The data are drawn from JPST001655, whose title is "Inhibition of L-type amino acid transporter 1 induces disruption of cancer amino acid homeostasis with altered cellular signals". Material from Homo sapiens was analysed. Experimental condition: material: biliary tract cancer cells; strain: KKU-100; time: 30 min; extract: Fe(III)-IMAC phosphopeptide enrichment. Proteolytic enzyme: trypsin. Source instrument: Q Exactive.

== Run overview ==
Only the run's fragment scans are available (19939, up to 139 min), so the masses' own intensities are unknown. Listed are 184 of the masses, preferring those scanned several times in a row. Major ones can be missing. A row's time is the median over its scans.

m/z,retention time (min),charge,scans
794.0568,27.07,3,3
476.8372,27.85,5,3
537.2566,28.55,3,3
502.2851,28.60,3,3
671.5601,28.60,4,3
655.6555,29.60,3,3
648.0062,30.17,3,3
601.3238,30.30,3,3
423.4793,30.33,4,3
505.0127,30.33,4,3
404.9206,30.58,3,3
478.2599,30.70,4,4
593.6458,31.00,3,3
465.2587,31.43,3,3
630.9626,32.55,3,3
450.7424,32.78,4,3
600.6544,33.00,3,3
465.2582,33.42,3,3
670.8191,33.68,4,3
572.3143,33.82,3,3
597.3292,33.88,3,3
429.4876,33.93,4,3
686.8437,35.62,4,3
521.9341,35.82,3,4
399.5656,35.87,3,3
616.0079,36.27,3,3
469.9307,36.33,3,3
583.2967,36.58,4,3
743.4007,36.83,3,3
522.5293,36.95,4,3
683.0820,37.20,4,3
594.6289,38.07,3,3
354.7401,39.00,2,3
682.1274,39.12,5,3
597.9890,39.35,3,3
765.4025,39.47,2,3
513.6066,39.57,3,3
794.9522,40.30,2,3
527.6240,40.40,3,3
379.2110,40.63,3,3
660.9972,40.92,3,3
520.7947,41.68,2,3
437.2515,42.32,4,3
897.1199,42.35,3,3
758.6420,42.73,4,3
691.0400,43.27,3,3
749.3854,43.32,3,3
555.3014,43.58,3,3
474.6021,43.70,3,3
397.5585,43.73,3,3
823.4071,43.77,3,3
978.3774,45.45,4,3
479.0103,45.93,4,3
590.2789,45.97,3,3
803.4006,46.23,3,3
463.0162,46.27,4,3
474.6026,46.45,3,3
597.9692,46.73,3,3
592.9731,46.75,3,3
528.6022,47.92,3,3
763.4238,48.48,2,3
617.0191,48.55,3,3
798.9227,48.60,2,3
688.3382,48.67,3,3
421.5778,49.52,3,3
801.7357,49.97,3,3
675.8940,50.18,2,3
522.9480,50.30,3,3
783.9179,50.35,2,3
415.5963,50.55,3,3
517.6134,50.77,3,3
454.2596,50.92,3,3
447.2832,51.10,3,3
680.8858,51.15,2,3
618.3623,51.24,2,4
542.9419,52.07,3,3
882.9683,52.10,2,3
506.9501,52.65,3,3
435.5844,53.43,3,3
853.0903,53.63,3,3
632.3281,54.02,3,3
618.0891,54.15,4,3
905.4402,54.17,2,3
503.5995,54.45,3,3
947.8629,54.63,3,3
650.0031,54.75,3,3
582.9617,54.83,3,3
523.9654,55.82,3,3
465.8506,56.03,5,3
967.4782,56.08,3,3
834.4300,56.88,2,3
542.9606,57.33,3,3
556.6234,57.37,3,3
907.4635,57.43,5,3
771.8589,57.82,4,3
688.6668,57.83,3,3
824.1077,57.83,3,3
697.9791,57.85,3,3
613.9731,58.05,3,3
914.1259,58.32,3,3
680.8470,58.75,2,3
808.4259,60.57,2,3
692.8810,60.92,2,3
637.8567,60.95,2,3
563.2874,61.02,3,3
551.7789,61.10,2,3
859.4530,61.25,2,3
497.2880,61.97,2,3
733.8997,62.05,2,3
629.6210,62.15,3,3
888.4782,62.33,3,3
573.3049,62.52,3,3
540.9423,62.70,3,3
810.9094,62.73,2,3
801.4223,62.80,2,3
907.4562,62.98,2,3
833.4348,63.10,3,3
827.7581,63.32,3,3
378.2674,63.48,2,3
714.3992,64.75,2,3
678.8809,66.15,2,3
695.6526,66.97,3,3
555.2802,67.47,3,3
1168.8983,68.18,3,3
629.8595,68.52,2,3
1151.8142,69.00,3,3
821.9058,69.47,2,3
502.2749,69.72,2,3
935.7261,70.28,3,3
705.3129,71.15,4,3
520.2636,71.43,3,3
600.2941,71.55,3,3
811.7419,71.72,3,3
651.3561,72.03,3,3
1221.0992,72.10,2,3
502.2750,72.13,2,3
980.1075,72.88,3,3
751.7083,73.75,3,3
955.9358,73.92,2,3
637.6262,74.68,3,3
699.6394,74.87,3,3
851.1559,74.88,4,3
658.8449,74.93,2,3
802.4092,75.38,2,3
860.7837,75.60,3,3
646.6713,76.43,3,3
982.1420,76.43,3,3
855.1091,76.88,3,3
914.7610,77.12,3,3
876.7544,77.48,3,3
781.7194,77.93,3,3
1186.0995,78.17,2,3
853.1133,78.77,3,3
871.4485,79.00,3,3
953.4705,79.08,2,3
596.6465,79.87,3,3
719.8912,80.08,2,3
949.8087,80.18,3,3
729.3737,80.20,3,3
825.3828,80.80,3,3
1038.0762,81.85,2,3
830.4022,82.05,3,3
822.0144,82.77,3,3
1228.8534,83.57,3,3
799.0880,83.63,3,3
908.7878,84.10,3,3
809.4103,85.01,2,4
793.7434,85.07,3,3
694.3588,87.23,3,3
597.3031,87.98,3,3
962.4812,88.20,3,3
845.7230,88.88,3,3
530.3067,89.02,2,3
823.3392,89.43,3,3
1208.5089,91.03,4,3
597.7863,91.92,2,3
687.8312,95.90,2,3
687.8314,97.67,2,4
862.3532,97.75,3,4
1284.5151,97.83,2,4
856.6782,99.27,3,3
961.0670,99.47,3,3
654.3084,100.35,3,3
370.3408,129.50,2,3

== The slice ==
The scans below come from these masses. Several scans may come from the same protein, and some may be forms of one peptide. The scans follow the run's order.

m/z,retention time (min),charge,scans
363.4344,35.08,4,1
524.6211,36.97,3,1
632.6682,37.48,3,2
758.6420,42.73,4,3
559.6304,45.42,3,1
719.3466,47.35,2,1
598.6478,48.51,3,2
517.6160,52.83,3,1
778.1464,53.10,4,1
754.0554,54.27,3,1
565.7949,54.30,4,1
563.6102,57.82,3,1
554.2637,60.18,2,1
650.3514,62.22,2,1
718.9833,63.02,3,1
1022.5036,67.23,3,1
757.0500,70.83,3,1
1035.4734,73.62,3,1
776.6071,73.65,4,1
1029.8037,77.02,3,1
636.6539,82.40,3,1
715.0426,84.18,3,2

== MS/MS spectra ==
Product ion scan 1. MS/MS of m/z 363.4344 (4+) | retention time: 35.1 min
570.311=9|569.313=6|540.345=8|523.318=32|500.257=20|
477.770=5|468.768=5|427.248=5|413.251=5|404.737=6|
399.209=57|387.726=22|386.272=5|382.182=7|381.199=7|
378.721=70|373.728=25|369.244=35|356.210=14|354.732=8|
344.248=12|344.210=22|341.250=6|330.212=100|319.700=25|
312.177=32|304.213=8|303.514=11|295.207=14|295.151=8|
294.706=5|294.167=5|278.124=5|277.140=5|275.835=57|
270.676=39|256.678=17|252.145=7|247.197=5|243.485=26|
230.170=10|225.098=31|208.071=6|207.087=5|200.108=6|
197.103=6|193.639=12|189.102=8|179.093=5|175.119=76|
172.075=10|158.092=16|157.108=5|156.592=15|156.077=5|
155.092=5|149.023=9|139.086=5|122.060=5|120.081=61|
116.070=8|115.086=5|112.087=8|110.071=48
Top candidate: [+229.1629]-RPGFS[+79.9663]PTSHR
Conf.: very strong, 99%
Runners-up: nothing close
Protein: General transcription factor 3C polypeptide 2 (GTF3C2, Q8WUA4)
Matched peaks: 110.07: immonium H | 112.09: immonium R-17 | 120.08: immonium F | 156.59: y_2^2+ | 157.11: y_1-18 | 158.09: y_1-17 | 175.12: y_1 | 193.64: b_1^2+ | 197.10: int SH-28 | 200.11: y_3^2+ | 207.09: int SH-18 | 225.10: int SH | 230.17: whole tag | 270.68: b_3^2+ | 294.17: y_2-18 | 295.15: y_2-17 | 312.18: y_2 | 344.21: b_4^2+ | 378.72: b_5-98^2+ | 381.20: y_3-18 | 382.18: y_3-17 | 386.27: b_1 | 399.21: y_3 | 427.25: b_6-98^2+ | 477.77: b_7-98^2+ | 500.26: y_4 | 523.32: b_3-17 | 540.35: b_3

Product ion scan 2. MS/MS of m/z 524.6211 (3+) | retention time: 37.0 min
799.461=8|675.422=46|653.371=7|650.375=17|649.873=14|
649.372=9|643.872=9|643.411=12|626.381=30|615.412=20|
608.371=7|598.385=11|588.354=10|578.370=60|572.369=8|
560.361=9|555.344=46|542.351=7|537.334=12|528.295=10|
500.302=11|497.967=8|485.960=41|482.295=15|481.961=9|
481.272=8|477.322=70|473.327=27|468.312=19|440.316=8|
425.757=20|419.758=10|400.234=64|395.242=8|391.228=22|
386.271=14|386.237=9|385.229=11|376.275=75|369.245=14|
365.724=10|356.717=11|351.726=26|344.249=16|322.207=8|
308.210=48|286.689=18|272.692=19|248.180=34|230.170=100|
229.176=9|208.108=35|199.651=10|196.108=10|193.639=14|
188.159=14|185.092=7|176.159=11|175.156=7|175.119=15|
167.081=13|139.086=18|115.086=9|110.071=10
Top candidate: [+229.1629]-RVSASS[+79.9663]PTTK[+229.1629]
Conf.: moderate, 70%
Runners-up: [+229.1629]-RVSAS[+79.9663]SPTTK[+229.1629] (very weak, 30%)
Protein: PHD finger protein 20 (PHF20, Q9BVI0)
Matched peaks (top candidate): 193.64: b_1^2+ | 230.17: whole tag | 286.69: b_3^2+ | 322.21: b_4^2+ | 356.72: b_5-18^2+ | 365.72: b_5^2+ | 376.28: y_1 | 386.27: b_1 | 400.23: b_6-98^2+ | 468.31: b_2-17 | 477.32: y_2 | 555.34: b_3-17 | 560.36: y_3-18 | 572.37: b_3 | 578.37: y_3 | 615.41: a_4 | 626.38: b_4-17 | 643.41: b_4 | 675.42: y_4 | 799.46: b_6-98

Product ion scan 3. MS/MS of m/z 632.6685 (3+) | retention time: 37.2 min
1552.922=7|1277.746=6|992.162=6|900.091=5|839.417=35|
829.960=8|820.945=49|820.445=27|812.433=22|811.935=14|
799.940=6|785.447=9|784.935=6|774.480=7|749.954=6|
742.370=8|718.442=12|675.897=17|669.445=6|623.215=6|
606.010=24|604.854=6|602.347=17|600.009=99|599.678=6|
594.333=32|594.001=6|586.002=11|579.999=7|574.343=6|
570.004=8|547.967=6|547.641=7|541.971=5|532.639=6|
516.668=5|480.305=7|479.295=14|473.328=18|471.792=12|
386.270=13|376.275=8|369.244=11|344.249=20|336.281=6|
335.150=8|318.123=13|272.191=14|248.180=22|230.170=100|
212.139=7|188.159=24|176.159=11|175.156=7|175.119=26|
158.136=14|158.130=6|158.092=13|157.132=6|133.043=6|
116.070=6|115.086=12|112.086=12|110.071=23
Top candidate: [+229.1629]-RSEK[+229.1629]PPAGS[+79.9663]IC[+57.0215]R
Conf.: very strong, 99%
Runners-up: nothing close
Protein: Ribosomal RNA processing protein 1 homolog A (RRP1, P56182)
Matched peaks: 112.09: immonium R-17 | 133.04: immonium C(cam) | 158.09: y_1-17 | 175.12: y_1 | 230.17: whole tag | 318.12: y_2-17 | 335.15: y_2 | 386.27: b_1 | 471.79: b_4-17^2+ | 480.31: b_4^2+ | 574.34: a_3 | 600.01: prec-98^3+ | 602.35: b_3 | 675.90: b_9-98^2+ | 742.37: y_7-98 | 839.42: y_8-98

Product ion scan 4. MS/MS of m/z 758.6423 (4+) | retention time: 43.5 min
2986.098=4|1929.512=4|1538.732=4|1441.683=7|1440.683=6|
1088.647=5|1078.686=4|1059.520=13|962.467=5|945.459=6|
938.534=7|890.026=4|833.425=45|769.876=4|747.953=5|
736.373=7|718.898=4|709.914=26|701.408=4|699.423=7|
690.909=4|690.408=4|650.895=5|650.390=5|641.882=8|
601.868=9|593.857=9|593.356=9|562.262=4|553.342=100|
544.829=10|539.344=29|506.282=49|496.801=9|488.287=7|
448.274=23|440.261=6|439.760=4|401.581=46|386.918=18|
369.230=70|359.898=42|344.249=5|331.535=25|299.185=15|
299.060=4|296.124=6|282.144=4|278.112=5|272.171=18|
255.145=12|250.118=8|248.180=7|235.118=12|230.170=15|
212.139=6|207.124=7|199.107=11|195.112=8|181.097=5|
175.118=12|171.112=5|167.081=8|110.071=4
Top candidate: [+229.1629]-RRPGAQPLPPPPPSQS[+79.9663]PEPTEPHPR
Conf.: moderate, 80%
Runners-up: [+229.1629]-RRPGAQPLPPPPPS[+79.9663]QSPEPTEPHPR (very weak, 20%)
Protein: Methyl-CpG-binding domain protein 1 (MBD1, Q9UIS9)
Matched peaks (top candidate): 110.07: immonium H | 171.11: int PT-28 | 175.12: y_1 | 181.10: int PT-18 | 195.11: int PP | 199.11: int PT | 207.12: int PH-28 | 230.17: whole tag | 235.12: int PH | 255.15: y_2-17 | 272.17: y_2 | 282.14: int PPS | 299.19: b_6^3+ | 331.54: b_7^3+ | 369.23: b_8^3+ | 401.58: b_9^3+ | 439.76: b_6-17^2+ | 448.27: b_6^2+ | 488.29: b_7-17^2+ | 496.80: b_7^2+ | 506.28: y_4 | 544.83: b_8-17^2+ | 553.34: b_8^2+ | 562.26: int PTEPH | 593.36: b_9-17^2+ | 593.86: b_9-17^2+ isotope | 601.87: b_9^2+ | 641.88: b_10-17^2+ | 650.39: b_10^2+ | 650.90: b_10^2+ isotope | 690.41: b_11-17^2+ | 690.91: b_11-17^2+ isotope | 736.37: y_6 | 833.43: y_7 | 962.47: y_8 | 1059.52: y_9 | 1088.65: b_8-17 | 1440.68: y_13-98 | 1441.68: y_13-98 isotope

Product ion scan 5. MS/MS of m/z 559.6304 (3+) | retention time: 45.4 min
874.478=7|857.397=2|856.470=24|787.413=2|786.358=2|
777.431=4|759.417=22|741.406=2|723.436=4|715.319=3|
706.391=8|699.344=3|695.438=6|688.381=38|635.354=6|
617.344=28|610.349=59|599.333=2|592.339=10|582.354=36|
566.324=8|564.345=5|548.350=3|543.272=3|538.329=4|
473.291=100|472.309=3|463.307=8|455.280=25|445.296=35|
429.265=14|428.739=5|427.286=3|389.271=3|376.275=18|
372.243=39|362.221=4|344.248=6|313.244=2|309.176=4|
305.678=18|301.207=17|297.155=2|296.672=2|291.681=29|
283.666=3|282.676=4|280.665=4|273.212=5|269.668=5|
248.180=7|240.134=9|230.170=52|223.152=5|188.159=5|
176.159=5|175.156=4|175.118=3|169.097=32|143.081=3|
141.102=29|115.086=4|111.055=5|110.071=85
Top candidate: [+229.1629]-AATHIPAAGDS[+79.9663]K[+229.1629]
Conf.: very strong, 99%
Runners-up: nothing close
Protein: Band 4.1-like protein 5 (EPB41L5, Q9HCM4)
Matched peaks: 110.07: immonium H | 115.09: int AA-28 | 141.10: int PA-28 | 143.08: int AA | 169.10: int PA | 223.15: y_2-98^2+ | 230.17: whole tag | 240.13: int PAA | 273.21: a_1 | 280.67: y_3-98^2+ | 296.67: b_4-18^2+ | 297.16: int PAAG | 301.21: b_1 | 305.68: b_4^2+ | 309.18: y_4-98^2+ | 344.25: a_2 | 362.22: b_5^2+ | 372.24: b_2 | 376.28: y_1 | 428.74: y_7-98^2+ | 445.30: a_3 | 455.28: b_3-18 | 473.29: b_3 | 543.27: y_2 | 582.35: a_4 | 592.34: b_4-18 | 610.35: b_4 | 617.34: y_4-98 | 688.38: y_5-98 | 695.44: a_5 | 715.32: y_4 | 723.44: b_5 | 759.42: y_6-98 | 786.36: y_5 | 856.47: y_7-98 | 857.40: y_6

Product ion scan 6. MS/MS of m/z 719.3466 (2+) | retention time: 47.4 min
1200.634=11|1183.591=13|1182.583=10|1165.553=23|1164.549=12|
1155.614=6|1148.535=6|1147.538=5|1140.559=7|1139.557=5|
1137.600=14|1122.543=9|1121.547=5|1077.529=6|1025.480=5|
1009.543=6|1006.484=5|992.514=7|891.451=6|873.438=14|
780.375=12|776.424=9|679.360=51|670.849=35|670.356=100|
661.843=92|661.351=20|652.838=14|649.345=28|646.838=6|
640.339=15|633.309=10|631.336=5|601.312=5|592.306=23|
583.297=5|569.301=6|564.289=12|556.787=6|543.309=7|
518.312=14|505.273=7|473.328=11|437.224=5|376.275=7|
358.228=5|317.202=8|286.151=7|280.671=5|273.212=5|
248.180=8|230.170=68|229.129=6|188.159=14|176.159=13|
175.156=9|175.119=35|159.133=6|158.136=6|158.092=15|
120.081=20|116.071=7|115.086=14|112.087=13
Top candidate: [+229.1629]-SSRFS[+79.9663]GGFGAR
Conf.: very strong, 99%
Runners-up: nothing close
Protein: ATP-dependent RNA helicase DDX3X (DDX3X, O00571)
Matched peaks: 112.09: immonium R-17 | 120.08: immonium F | 158.09: y_1-17 | 175.12: y_1 | 229.13: y_2-17 | 230.17: whole tag | 286.15: y_3-17 | 317.20: b_1 | 543.31: b_3-17 | 564.29: y_6 | 583.30: b_10-98^2+ | 633.31: y_7-98 | 670.36: prec-98^2+ | 776.42: b_5-98 | 780.38: y_8-98

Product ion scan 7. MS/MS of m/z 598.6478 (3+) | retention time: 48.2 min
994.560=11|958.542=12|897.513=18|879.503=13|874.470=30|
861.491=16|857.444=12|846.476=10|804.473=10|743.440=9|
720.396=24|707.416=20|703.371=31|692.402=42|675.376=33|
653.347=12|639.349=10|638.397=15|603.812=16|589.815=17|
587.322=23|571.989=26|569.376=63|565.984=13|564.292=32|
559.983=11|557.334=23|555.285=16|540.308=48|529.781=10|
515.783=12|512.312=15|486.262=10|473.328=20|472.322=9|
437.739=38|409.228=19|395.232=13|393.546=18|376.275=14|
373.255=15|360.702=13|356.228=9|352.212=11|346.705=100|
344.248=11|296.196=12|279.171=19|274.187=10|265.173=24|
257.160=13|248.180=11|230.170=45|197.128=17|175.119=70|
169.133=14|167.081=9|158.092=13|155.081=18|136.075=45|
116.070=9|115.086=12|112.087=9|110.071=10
Top candidate: [+229.1629]-RGNYPGPSS[+79.9663]PVVVR
Conf.: very strong, 99%
Runners-up: nothing close
Protein: Unconventional myosin-IXa (MYO9A, B2RTY4)
Matched peaks: 112.09: immonium R-17 | 136.08: immonium Y | 155.08: int PG | 158.09: y_1-17 | 169.13: int PV-28 | 175.12: y_1 | 197.13: int PV | 230.17: whole tag | 257.16: y_2-17 | 274.19: y_2 | 279.17: b_3^2+ | 296.20: int PVV | 356.23: y_3-17 | 360.70: b_4^2+ | 373.26: y_3 | 409.23: b_5^2+ | 437.74: b_6^2+ | 472.32: y_4 | 486.26: b_7^2+ | 529.78: b_8^2+ | 540.31: b_3-17 | 557.33: b_3 | 564.29: b_9-98^2+ | 565.98: prec-98^3+ | 569.38: y_5 | 638.40: y_6-98 | 692.40: a_4 | 703.37: b_4-17 | 720.40: b_4 | 846.48: a_6 | 857.44: b_6-17 | 874.47: b_6 | 879.50: y_9-98

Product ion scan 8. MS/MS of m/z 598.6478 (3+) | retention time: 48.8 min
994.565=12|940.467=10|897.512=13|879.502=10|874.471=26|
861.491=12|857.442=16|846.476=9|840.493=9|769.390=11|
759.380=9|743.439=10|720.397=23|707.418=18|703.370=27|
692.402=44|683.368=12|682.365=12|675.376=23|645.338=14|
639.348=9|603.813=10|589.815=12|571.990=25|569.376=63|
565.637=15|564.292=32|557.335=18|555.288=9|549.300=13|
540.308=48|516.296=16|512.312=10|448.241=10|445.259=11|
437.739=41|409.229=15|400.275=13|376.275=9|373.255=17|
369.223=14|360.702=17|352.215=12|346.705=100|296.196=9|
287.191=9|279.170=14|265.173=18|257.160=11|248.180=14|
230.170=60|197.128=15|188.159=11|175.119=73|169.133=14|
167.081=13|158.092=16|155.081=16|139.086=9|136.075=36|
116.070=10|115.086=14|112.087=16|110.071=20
The same precursor as scan 7. The peaks in common include scan 7's b_4, b_4^2+, b_5^2+, b_6, b_6^2+, y_1, y_3 and y_5.
Top candidate: [+229.1629]-RGNYPGPSS[+79.9663]PVVVR
Conf.: strong, 90%
Runners-up: [+229.1629]-RGNYPGPS[+79.9663]SPVVVR (very weak, 5%)
Protein: Unconventional myosin-IXa (MYO9A, B2RTY4)
Matched peaks (top candidate): 112.09: immonium R-17 | 136.08: immonium Y | 158.09: y_1-17 | 175.12: y_1 | 230.17: whole tag | 257.16: y_2-17 | 279.17: b_3^2+ | 296.20: int PVV | 360.70: b_4^2+ | 373.26: y_3 | 409.23: b_5^2+ | 437.74: b_6^2+ | 540.31: b_3-17 | 557.34: b_3 | 564.29: b_9-98^2+ | 569.38: y_5 | 692.40: a_4 | 703.37: b_4-17 | 720.40: b_4 | 846.48: a_6 | 857.44: b_6-17 | 874.47: b_6 | 879.50: y_9-98

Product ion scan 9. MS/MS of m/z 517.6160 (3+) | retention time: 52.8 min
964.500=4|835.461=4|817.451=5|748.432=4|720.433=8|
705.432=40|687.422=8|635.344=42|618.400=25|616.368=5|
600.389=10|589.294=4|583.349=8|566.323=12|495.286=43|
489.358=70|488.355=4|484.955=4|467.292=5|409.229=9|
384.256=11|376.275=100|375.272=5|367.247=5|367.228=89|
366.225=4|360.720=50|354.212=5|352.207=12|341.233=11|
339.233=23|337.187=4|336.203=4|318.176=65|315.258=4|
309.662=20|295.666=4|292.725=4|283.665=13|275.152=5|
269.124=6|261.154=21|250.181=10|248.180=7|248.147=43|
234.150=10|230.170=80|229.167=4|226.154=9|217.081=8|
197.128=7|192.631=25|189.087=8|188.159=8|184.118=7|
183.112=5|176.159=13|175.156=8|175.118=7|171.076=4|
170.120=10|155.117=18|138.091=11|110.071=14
Top candidate: [+229.1629]-HQAS[+79.9663]ISELK[+229.1629]
Conf.: very strong, 99%
Runners-up: nothing close
Protein: Band 4.1-like protein 2 (EPB41L2, O43491)
Matched peaks: 110.07: immonium H | 184.12: b_1^2+ | 189.09: int SE-28 | 217.08: int SE | 230.17: whole tag | 248.15: b_2^2+ | 275.15: b_3-17^2+ | 283.67: b_3^2+ | 318.18: b_4-98^2+ | 339.23: a_1 | 367.23: b_1 | 376.28: y_1 | 467.29: a_2 | 484.96: prec-98^3+ | 489.36: y_2 | 495.29: b_2 | 566.32: b_3 | 600.39: y_3-18 | 618.40: y_3 | 635.34: b_4-98 | 687.42: y_4-18 | 705.43: y_4 | 748.43: b_5-98 | 835.46: b_6-98 | 964.50: b_7-98

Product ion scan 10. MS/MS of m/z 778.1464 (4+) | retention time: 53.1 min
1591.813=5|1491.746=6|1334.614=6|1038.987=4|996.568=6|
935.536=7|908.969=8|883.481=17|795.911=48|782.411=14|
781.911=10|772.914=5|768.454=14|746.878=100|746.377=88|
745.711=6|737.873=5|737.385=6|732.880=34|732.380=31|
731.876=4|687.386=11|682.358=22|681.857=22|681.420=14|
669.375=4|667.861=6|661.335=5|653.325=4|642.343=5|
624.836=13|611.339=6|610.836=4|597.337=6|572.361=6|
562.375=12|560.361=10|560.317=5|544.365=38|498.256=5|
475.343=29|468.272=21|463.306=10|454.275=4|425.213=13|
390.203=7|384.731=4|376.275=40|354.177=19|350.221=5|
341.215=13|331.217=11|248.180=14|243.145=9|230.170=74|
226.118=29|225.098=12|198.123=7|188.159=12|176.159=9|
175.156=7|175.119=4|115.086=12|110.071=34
Top candidate: [+229.1629]-TC[+57.0215]SK[+229.1629]PSENEVPQQAIDSHS[+79.9663]VK[+229.1629] via the M+1 peak
Conf.: very strong, 99%
Runners-up: nothing close
Protein: Transforming acidic coiled-coil-containing protein 1 (TACC1, O75410)
Matched peaks: 110.07: immonium H | 198.12: int PQ-28 | 225.10: int SH | 226.12: int PQ | 230.17: whole tag | 331.22: b_1 | 341.22: y_4-98^2+ | 354.18: int PQQ | 376.28: y_1 | 384.73: y_5-98^2+ | 390.20: y_4^2+ | 425.21: int PQQA | 468.27: b_4^2+ | 475.34: y_2 | 544.37: y_3-98 | 560.32: b_6^2+ | 624.84: b_7^2+ | 642.34: y_3 | 653.33: int PQQAID | 681.42: y_4-98 | 681.86: b_8^2+ | 682.36: b_8^2+ isotope | 746.38: b_9^2+ | 746.88: b_9^2+ isotope | 768.45: y_5-98 | 795.91: b_10^2+ | 883.48: y_6-98 | 935.54: b_4 | 996.57: y_7-98 | 1038.99: y_16^2+ | 1491.75: b_9

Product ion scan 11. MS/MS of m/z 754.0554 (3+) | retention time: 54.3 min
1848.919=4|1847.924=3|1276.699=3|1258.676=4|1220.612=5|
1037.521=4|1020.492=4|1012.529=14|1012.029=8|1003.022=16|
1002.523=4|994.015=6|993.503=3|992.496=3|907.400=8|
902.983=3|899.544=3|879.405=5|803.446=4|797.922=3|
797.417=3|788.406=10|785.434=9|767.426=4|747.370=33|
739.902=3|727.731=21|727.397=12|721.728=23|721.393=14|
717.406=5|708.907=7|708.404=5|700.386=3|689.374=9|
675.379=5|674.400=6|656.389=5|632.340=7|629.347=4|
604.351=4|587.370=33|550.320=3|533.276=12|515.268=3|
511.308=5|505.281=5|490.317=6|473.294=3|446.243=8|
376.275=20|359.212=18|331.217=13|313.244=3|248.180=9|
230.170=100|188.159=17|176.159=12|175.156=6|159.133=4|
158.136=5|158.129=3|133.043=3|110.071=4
Top candidate: [+229.1629]-ESSVDC[+57.0215]LK[+229.1629]ES[+79.9663]PNK[+229.1629]
Conf.: very strong, 99%
Runners-up: nothing close
Protein: Unconventional myosin-IXa (MYO9A, B2RTY4)
Matched peaks: 133.04: immonium C(cam) | 230.17: whole tag | 331.22: a_1 | 359.21: b_1 | 376.28: y_1 | 446.24: b_2 | 473.29: y_2-17 | 490.32: y_2 | 505.28: a_3 | 515.27: b_3-18 | 533.28: b_3 | 587.37: y_3 | 604.35: a_4 | 632.34: b_4 | 656.39: y_4-98 | 689.37: b_8^2+ | 708.40: y_8-98^2+ | 708.91: y_8-98^2+ isotope | 721.39: prec-98^3+ | 721.73: prec-98^3+ isotope | 747.37: b_5 | 785.43: y_5-98 | 788.41: b_10-98^2+ | 879.41: a_6 | 907.40: b_6 | 1020.49: b_7

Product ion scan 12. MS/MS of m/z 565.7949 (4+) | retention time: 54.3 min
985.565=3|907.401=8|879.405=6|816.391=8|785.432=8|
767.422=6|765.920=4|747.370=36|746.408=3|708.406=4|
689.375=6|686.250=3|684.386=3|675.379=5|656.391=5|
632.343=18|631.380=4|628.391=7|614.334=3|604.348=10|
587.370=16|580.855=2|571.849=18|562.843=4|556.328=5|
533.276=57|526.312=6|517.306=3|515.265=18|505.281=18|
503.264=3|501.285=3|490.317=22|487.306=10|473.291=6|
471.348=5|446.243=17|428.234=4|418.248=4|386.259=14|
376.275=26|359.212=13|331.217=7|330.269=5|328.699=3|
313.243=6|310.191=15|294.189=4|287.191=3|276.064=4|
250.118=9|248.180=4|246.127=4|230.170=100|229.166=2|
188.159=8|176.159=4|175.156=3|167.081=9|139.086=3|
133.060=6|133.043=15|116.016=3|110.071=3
Same neutral mass as scan 11, at another charge and at about the same time. The peaks in common include scan 11's b_3, b_4, b_5, b_6, b_8^2+, y_1, y_2 and y_3.
Top candidate: [+229.1629]-ESSVDC[+57.0215]LK[+229.1629]ES[+79.9663]PNK[+229.1629]
Conf.: very strong, 99%
Runners-up: nothing close
Protein: Unconventional myosin-IXa (MYO9A, B2RTY4)
Matched peaks: 133.04: immonium C(cam) | 230.17: whole tag | 276.06: int DC[+57.0215] | 294.19: y_3^2+ | 328.70: y_4-98^2+ | 331.22: a_1 | 359.21: b_1 | 376.28: y_1 | 418.25: a_2 | 428.23: b_2-18 | 446.24: b_2 | 471.35: int LK[+229.1629] | 473.29: y_2-17 | 487.31: int K[+229.1629]E | 490.32: y_2 | 505.28: a_3 | 515.27: b_3-18 | 533.28: b_3 | 571.85: y_6-98^2+ | 587.37: y_3 | 604.35: a_4 | 614.33: b_4-18 | 628.39: y_7-98^2+ | 631.38: int C[+57.0215]LK[+229.1629] | 632.34: b_4 | 656.39: y_4-98 | 689.38: b_8^2+ | 708.41: y_8-98^2+ | 746.41: int DC[+57.0215]LK[+229.1629] | 747.37: b_5 | 765.92: y_9-98^2+ | 785.43: y_5-98 | 879.41: a_6 | 907.40: b_6

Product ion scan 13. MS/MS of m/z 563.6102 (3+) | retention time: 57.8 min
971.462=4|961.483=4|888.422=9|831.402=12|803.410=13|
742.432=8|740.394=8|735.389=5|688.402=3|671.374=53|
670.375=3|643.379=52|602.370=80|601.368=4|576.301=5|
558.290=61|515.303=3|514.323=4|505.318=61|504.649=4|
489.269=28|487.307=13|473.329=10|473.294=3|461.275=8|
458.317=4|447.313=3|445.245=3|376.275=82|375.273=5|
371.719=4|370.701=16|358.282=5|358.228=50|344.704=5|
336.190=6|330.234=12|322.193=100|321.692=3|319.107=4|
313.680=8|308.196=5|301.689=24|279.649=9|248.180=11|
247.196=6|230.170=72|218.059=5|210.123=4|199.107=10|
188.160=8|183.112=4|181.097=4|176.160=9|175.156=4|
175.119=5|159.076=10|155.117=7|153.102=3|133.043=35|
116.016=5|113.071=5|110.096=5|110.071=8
Top candidate: [+229.1629]-QMS[+79.9663]LC[+57.0215]GTPEK[+229.1629]
Conf.: very strong, 98%
Runners-up: nothing close
Protein: Ubiquitin carboxyl-terminal hydrolase 24 (USP24, Q9UPU5)
Matched peaks: 133.04: immonium C(cam) | 159.08: int GT | 181.10: int TP-18 | 199.11: int TP | 218.06: int C[+57.0215]G | 230.17: whole tag | 301.69: y_3^2+ | 319.11: int C[+57.0215]GT | 330.23: a_1 | 358.23: b_1 | 371.72: y_5-18^2+ | 376.28: y_1 | 461.28: a_2 | 487.31: y_2-18 | 489.27: b_2 | 505.32: y_2 | 558.29: b_3-98 | 602.37: y_3 | 671.37: b_4-98 | 742.43: y_5-18 | 831.40: b_5-98 | 888.42: b_6-98

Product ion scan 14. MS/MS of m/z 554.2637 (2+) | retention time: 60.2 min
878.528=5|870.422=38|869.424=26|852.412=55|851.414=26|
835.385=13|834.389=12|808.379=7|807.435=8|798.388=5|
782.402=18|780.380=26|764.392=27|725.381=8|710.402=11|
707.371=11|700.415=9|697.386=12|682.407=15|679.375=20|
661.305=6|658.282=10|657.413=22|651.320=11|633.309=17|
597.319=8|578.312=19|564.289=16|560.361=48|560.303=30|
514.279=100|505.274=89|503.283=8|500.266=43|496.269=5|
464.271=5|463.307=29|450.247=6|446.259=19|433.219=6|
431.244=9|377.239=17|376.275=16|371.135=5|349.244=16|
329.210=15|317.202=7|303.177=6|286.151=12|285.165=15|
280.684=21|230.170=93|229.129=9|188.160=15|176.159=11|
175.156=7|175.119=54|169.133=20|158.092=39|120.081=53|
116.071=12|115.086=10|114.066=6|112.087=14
Top candidate: [+229.1629]-FS[+79.9663]GGFGAR
Conf.: very strong, 99%
Runners-up: nothing close
Protein: ATP-dependent RNA helicase DDX3X (DDX3X, O00571) (or a close relative)
Matched peaks: 112.09: immonium R-17 | 120.08: immonium F | 158.09: y_1-17 | 175.12: y_1 | 229.13: y_2-17 | 230.17: whole tag | 285.17: y_3-18 | 286.15: y_3-17 | 303.18: y_3 | 349.24: a_1 | 377.24: b_1 | 433.22: y_4-17 | 446.26: b_2-98 | 450.25: y_4 | 503.28: b_3-98 | 505.27: prec-98^2+ | 560.30: b_4-98 | 564.29: y_6 | 633.31: y_7-98 | 658.28: b_4 | 707.37: b_5-98 | 764.39: b_6-98

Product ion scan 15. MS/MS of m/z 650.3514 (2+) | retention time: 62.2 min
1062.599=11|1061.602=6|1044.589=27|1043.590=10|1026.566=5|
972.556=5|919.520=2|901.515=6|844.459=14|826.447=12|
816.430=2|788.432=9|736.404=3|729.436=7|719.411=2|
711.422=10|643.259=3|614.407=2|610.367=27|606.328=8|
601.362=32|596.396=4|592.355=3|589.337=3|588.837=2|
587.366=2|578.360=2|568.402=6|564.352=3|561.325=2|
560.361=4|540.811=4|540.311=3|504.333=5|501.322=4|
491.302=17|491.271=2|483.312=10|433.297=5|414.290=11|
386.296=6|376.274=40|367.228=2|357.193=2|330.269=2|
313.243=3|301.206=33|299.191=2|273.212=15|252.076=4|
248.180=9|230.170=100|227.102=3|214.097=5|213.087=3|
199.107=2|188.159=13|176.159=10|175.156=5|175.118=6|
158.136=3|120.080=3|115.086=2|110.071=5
Top candidate: [+229.1629]-ALS[+79.9663]LDDK[+229.1629]
Conf.: very strong, 99%
Runners-up: nothing close
Protein: Phosphatidylinositol polyphosphate 5-phosphatase type IV (INPP5E, Q9NRR6)
Matched peaks: 230.17: whole tag | 273.21: a_1 | 301.21: b_1 | 376.27: y_1 | 386.30: a_2 | 414.29: b_2 | 483.31: b_3-98 | 491.30: y_2 | 596.40: b_4-98 | 601.36: prec-98^2+ | 606.33: y_3 | 711.42: b_5-98 | 719.41: y_4 | 788.43: y_5-98 | 826.45: b_6-98 | 901.52: y_6-98

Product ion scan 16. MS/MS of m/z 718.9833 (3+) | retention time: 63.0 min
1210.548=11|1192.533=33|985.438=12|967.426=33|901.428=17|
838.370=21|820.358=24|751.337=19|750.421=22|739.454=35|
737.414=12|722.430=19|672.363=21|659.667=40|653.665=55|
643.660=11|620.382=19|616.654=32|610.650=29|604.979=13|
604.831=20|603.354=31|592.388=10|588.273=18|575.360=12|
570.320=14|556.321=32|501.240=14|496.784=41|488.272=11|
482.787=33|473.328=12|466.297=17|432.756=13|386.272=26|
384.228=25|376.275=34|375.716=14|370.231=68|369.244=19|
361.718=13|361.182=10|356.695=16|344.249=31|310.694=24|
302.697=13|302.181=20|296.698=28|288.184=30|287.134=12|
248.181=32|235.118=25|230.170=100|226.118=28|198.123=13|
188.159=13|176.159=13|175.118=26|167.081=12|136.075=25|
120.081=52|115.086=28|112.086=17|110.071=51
Top candidate: [+229.1629]-RPHFPQFS[+79.9663]YSAS[+79.9663]GRE
Conf.: moderate, 80%
Runners-up: [+229.1629]-RPHFPQFS[+79.9663]YS[+79.9663]ASGRE (very weak, 15%)
Protein: RAC-gamma serine/threonine-protein kinase (AKT3, Q9Y243)
Matched peaks (top candidate): 110.07: immonium H | 112.09: immonium R-17 | 120.08: immonium F | 136.08: immonium Y | 230.17: whole tag | 287.13: y_2-17 | 302.18: b_3-17^2+ | 310.69: b_3^2+ | 361.18: y_3 | 375.72: b_4-17^2+ | 384.23: b_4^2+ | 386.27: b_1 | 432.76: b_5^2+ | 466.30: b_2-17 | 488.27: b_6-17^2+ | 496.78: b_6^2+ | 501.24: y_5-98 | 570.32: b_7^2+ | 588.27: y_6-98 | 592.39: a_3 | 603.35: b_3-17 | 604.83: b_8-98^2+ | 620.38: b_3 | 750.42: b_4-17 | 751.34: y_7-98

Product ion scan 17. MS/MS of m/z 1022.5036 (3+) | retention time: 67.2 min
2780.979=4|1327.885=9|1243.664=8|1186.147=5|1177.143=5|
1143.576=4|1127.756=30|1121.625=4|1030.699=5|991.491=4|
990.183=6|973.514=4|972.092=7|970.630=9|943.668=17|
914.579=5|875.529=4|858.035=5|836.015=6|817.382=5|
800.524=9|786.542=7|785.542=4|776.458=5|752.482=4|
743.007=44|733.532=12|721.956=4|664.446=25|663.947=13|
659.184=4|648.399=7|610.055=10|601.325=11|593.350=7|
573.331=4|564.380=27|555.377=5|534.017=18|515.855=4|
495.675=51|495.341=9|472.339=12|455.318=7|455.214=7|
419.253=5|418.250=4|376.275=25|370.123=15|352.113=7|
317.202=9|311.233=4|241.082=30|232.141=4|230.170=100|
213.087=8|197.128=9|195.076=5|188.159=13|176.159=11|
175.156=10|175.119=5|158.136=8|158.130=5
Top candidate: none found

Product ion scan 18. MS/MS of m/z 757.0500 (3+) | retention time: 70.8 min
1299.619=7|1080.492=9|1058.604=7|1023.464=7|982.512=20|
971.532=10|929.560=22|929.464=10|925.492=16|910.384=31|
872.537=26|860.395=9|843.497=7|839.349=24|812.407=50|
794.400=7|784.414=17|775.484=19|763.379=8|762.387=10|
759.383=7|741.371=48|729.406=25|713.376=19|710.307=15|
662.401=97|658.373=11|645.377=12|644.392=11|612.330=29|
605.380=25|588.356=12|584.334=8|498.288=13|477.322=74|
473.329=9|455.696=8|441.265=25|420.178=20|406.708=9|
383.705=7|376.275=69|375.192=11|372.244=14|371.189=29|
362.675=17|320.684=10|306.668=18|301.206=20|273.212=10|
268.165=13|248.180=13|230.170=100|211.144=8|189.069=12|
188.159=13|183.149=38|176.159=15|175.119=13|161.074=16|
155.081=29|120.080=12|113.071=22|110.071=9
Top candidate: [+229.1629]-AAS[+79.9663]GNEALGMEGPLGQTK[+229.1629]
Conf.: very strong, 99%
Runners-up: nothing close
Protein: Unconventional myosin-IXa (MYO9A, B2RTY4)
Matched peaks: 155.08: int GP | 161.07: int GM-28 | 183.15: int PL-28 | 189.07: int GM | 211.14: int PL | 230.17: whole tag | 268.17: int GPL | 273.21: a_1 | 301.21: b_1 | 371.19: int EALG | 372.24: b_2 | 376.28: y_1 | 441.27: b_3-98 | 477.32: y_2 | 498.29: b_4-98 | 588.36: y_3-17 | 605.38: y_3 | 612.33: b_5-98 | 644.39: y_4-18 | 645.38: y_4-17 | 662.40: y_4 | 710.31: b_5 | 741.37: b_6-98 | 775.48: y_5 | 812.41: b_7-98 | 839.35: b_6 | 872.54: y_6 | 910.38: b_7 | 925.49: b_8-98 | 929.56: y_7 | 982.51: b_9-98 | 1023.46: b_8 | 1058.60: y_8 | 1080.49: b_9 | 1299.62: b_12-98

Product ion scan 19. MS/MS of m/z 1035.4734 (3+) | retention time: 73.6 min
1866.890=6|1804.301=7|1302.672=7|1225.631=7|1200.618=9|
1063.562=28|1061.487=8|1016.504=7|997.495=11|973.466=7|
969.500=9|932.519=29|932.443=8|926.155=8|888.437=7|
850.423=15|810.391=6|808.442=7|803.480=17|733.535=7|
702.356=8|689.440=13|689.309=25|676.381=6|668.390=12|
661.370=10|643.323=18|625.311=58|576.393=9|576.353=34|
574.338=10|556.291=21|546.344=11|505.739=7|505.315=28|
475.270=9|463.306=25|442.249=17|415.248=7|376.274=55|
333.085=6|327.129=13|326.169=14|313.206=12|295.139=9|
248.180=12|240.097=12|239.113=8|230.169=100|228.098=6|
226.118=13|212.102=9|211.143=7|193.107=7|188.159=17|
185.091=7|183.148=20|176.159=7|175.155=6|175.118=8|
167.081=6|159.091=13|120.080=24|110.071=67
Top candidate: [+229.1629]-M[+15.9949]ENS[+79.9663]PQFPIDGC[+57.0215]TTHMENLAEK[+229.1629] via the M+1 peak
Conf.: very strong, 98%
Runners-up: nothing close
Protein: Metal transporter CNNM4 (CNNM4, Q6P4Q7)
Matched peaks: 110.07: immonium H | 120.08: immonium F | 230.17: whole tag | 326.17: int PID | 333.09: int DGC[+57.0215] | 376.27: y_1 | 442.25: b_2-64 | 505.32: y_2 | 556.29: b_3-64 | 576.35: y_3 | 689.31: b_4-98 | 689.44: y_4 | 803.48: y_5 | 810.39: y_12^2+ | 932.52: y_6 | 1061.49: b_7-98 | 1063.56: y_7 | 1200.62: y_8

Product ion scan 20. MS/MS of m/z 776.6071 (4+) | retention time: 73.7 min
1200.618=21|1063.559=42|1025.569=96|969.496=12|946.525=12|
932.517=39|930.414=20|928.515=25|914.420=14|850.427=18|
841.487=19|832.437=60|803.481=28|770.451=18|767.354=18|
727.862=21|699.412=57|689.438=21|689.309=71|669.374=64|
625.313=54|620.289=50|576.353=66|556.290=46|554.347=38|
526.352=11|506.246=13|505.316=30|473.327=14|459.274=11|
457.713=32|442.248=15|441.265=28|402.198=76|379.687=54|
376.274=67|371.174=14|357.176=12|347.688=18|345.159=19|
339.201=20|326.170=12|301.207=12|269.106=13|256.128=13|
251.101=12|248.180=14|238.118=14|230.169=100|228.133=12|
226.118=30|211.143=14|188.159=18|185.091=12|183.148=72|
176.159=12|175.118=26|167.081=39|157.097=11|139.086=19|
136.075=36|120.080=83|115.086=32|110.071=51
Top candidate: [+229.1629]-M[+15.9949]ENS[+79.9663]PQFPIDGC[+57.0215]TTHMENLAEK[+229.1629]
Conf.: very strong, 99%
Runners-up: nothing close
Protein: Metal transporter CNNM4 (CNNM4, Q6P4Q7)
Matched peaks: 110.07: immonium H | 120.08: immonium F | 230.17: whole tag | 326.17: int PID | 357.18: int ENL | 376.27: y_1 | 442.25: b_2-64 | 505.32: y_2 | 506.25: b_2 | 556.29: b_3-64 | 576.35: y_3 | 620.29: b_3 | 689.31: b_4-98 | 689.44: y_4 | 803.48: y_5 | 914.42: b_6-98 | 932.52: y_6 | 1063.56: y_7 | 1200.62: y_8

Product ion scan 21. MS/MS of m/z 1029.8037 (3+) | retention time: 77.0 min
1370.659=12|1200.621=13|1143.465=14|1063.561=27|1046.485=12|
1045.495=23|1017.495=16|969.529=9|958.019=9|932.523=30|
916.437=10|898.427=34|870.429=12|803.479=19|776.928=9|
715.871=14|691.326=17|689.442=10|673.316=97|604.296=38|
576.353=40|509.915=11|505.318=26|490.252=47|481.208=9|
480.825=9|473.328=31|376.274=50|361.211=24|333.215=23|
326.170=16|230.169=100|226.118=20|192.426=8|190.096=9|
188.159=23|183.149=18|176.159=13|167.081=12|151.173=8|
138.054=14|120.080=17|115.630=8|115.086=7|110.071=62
Compared with scan 20, this peptide measures about 16.01 Da lighter. Recurring here: that scan's y_1, y_2, y_3, y_4, y_5, y_6, y_7 and y_8.
Top candidate: [+229.1629]-MENS[+79.9663]PQFPIDGC[+57.0215]TTHMENLAEK[+229.1629]
Conf.: very strong, 98%
Runners-up: nothing close
Protein: Metal transporter CNNM4 (CNNM4, Q6P4Q7)
Matched peaks: 110.07: immonium H | 120.08: immonium F | 226.12: int PQ | 230.17: whole tag | 326.17: int PID | 333.22: a_1 | 361.21: b_1 | 376.27: y_1 | 490.25: b_2 | 505.32: y_2 | 576.35: y_3 | 604.30: b_3 | 673.32: b_4-98 | 689.44: y_4 | 803.48: y_5 | 898.43: b_6-98 | 932.52: y_6 | 1045.50: b_7-98 | 1063.56: y_7 | 1143.47: b_7 | 1200.62: y_8 | 1370.66: b_10-98

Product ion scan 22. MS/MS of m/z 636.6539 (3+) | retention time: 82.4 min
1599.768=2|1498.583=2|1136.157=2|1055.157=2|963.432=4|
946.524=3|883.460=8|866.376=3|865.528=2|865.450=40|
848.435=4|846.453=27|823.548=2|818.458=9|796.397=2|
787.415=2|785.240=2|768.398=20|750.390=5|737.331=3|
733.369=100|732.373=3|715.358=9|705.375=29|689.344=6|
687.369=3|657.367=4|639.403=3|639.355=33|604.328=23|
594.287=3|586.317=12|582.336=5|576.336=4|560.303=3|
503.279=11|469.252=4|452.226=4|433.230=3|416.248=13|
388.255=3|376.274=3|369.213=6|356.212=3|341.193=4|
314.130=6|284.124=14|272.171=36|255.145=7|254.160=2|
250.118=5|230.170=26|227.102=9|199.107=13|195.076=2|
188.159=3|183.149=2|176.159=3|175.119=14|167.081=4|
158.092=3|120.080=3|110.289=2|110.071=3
Top candidate: [+229.1629]-WSTELVPEGLQS[+79.9663]PR
Conf.: very strong, 99%
Runners-up: nothing close
Protein: Unconventional myosin-IXa (MYO9A, B2RTY4)
Matched peaks: 158.09: y_1-17 | 175.12: y_1 | 199.11: int PE-28 | 227.10: int PE | 230.17: whole tag | 254.16: y_2-18 | 255.15: y_2-17 | 272.17: y_2 | 284.12: int PEG | 341.19: y_3-98 | 388.26: a_1 | 416.25: b_1 | 433.23: y_8-98^2+ | 469.25: y_4-98 | 503.28: b_2 | 576.34: a_3 | 582.34: y_5-98 | 586.32: b_3-18 | 604.33: b_3 | 639.36: y_6-98 | 705.38: a_4 | 715.36: b_4-18 | 733.37: b_4 | 737.33: y_6 | 768.40: y_7-98 | 818.46: a_5 | 846.45: b_5 | 865.45: y_8-98 | 866.38: y_7 | 963.43: y_8

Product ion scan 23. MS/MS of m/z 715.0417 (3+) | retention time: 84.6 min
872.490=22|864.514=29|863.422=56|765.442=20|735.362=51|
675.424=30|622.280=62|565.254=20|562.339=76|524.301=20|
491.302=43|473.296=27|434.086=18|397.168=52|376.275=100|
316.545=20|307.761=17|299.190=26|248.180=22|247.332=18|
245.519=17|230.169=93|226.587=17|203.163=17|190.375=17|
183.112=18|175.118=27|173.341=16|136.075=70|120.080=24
Top candidate: [+229.1629]-S[+79.9663]PAGLQVLN[+0.9840]DYLADK[+229.1629]
Conf.: moderate, 70%
Runners-up: [+229.1629]-S[+79.9663]PAGLQVLNDYLADK[+229.1629] via the M+1 peak (very weak, 20%)
Protein: Elongation factor 1-beta (EEF1B2, P24534)
Matched peaks (top candidate): 136.08: immonium Y | 230.17: whole tag | 376.28: y_1 | 397.17: b_1 | 473.30: y_2-18 | 491.30: y_2 | 524.30: b_4-98 | 562.34: y_3 | 565.25: b_3 | 622.28: b_4 | 675.42: y_4 | 735.36: b_5 | 765.44: b_6-98 | 863.42: b_6 | 864.51: b_7-98

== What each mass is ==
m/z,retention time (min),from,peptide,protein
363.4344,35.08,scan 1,[+229.1629]-RPGFS[+79.9663]PTSHR,GTF3C2
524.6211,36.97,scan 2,[+229.1629]-RVSASS[+79.9663]PTTK[+229.1629] (site uncertain),PHF20
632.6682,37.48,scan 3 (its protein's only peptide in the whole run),[+229.1629]-RSEK[+229.1629]PPAGS[+79.9663]IC[+57.0215]R,RRP1 (rests on one peptide)
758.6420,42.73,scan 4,[+229.1629]-RRPGAQPLPPPPPSQS[+79.9663]PEPTEPHPR (site uncertain),MBD1
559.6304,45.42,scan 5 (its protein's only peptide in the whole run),[+229.1629]-AATHIPAAGDS[+79.9663]K[+229.1629],EPB41L5 (rests on one peptide)
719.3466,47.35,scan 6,[+229.1629]-SSRFS[+79.9663]GGFGAR,DDX3X
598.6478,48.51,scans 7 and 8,[+229.1629]-RGNYPGPSS[+79.9663]PVVVR,MYO9A
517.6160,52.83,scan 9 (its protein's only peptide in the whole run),[+229.1629]-HQAS[+79.9663]ISELK[+229.1629],EPB41L2 (rests on one peptide)
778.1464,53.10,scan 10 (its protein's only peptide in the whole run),[+229.1629]-TC[+57.0215]SK[+229.1629]PSENEVPQQAIDSHS[+79.9663]VK[+229.1629] via the M+1 peak,TACC1 (rests on one peptide)
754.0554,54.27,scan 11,[+229.1629]-ESSVDC[+57.0215]LK[+229.1629]ES[+79.9663]PNK[+229.1629],MYO9A
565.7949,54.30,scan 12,[+229.1629]-ESSVDC[+57.0215]LK[+229.1629]ES[+79.9663]PNK[+229.1629],MYO9A
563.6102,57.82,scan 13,[+229.1629]-QMS[+79.9663]LC[+57.0215]GTPEK[+229.1629],USP24
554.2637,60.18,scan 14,[+229.1629]-FS[+79.9663]GGFGAR,DDX3X (or a close relative)
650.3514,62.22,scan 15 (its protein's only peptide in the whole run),[+229.1629]-ALS[+79.9663]LDDK[+229.1629],INPP5E (rests on one peptide)
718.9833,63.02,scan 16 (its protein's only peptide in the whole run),[+229.1629]-RPHFPQFS[+79.9663]YSAS[+79.9663]GRE (site uncertain),AKT3 (rests on one peptide)
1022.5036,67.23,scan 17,not assigned,-
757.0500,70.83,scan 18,[+229.1629]-AAS[+79.9663]GNEALGMEGPLGQTK[+229.1629],MYO9A
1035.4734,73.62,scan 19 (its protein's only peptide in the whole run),[+229.1629]-M[+15.9949]ENS[+79.9663]PQFPIDGC[+57.0215]TTHMENLAEK[+229.1629] via the M+1 peak,CNNM4 (rests on one peptide)
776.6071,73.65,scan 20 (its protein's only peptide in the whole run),[+229.1629]-M[+15.9949]ENS[+79.9663]PQFPIDGC[+57.0215]TTHMENLAEK[+229.1629],CNNM4 (rests on one peptide)
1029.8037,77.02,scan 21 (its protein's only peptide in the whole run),[+229.1629]-MENS[+79.9663]PQFPIDGC[+57.0215]TTHMENLAEK[+229.1629],CNNM4 (rests on one peptide)
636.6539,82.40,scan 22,[+229.1629]-WSTELVPEGLQS[+79.9663]PR,MYO9A
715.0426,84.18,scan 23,[+229.1629]-S[+79.9663]PAGLQVLN[+0.9840]DYLADK[+229.1629] (uncertain),EEF1B2

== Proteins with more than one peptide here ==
- Scans 6 and 14: 2 peptides of ATP-dependent RNA helicase DDX3X (DDX3X, O00571). These scans cover residues 590-600 of its 662 residues. 1 of the peptides could also come from a close relative.
- Scans 7, 8, 11, 12, 18 and 22: 4 peptides of Unconventional myosin-IXa (MYO9A, B2RTY4). These scans cover residues 1221-1233, 1306-1319, 2286-2299 and 2462-2479 of its 2548 residues.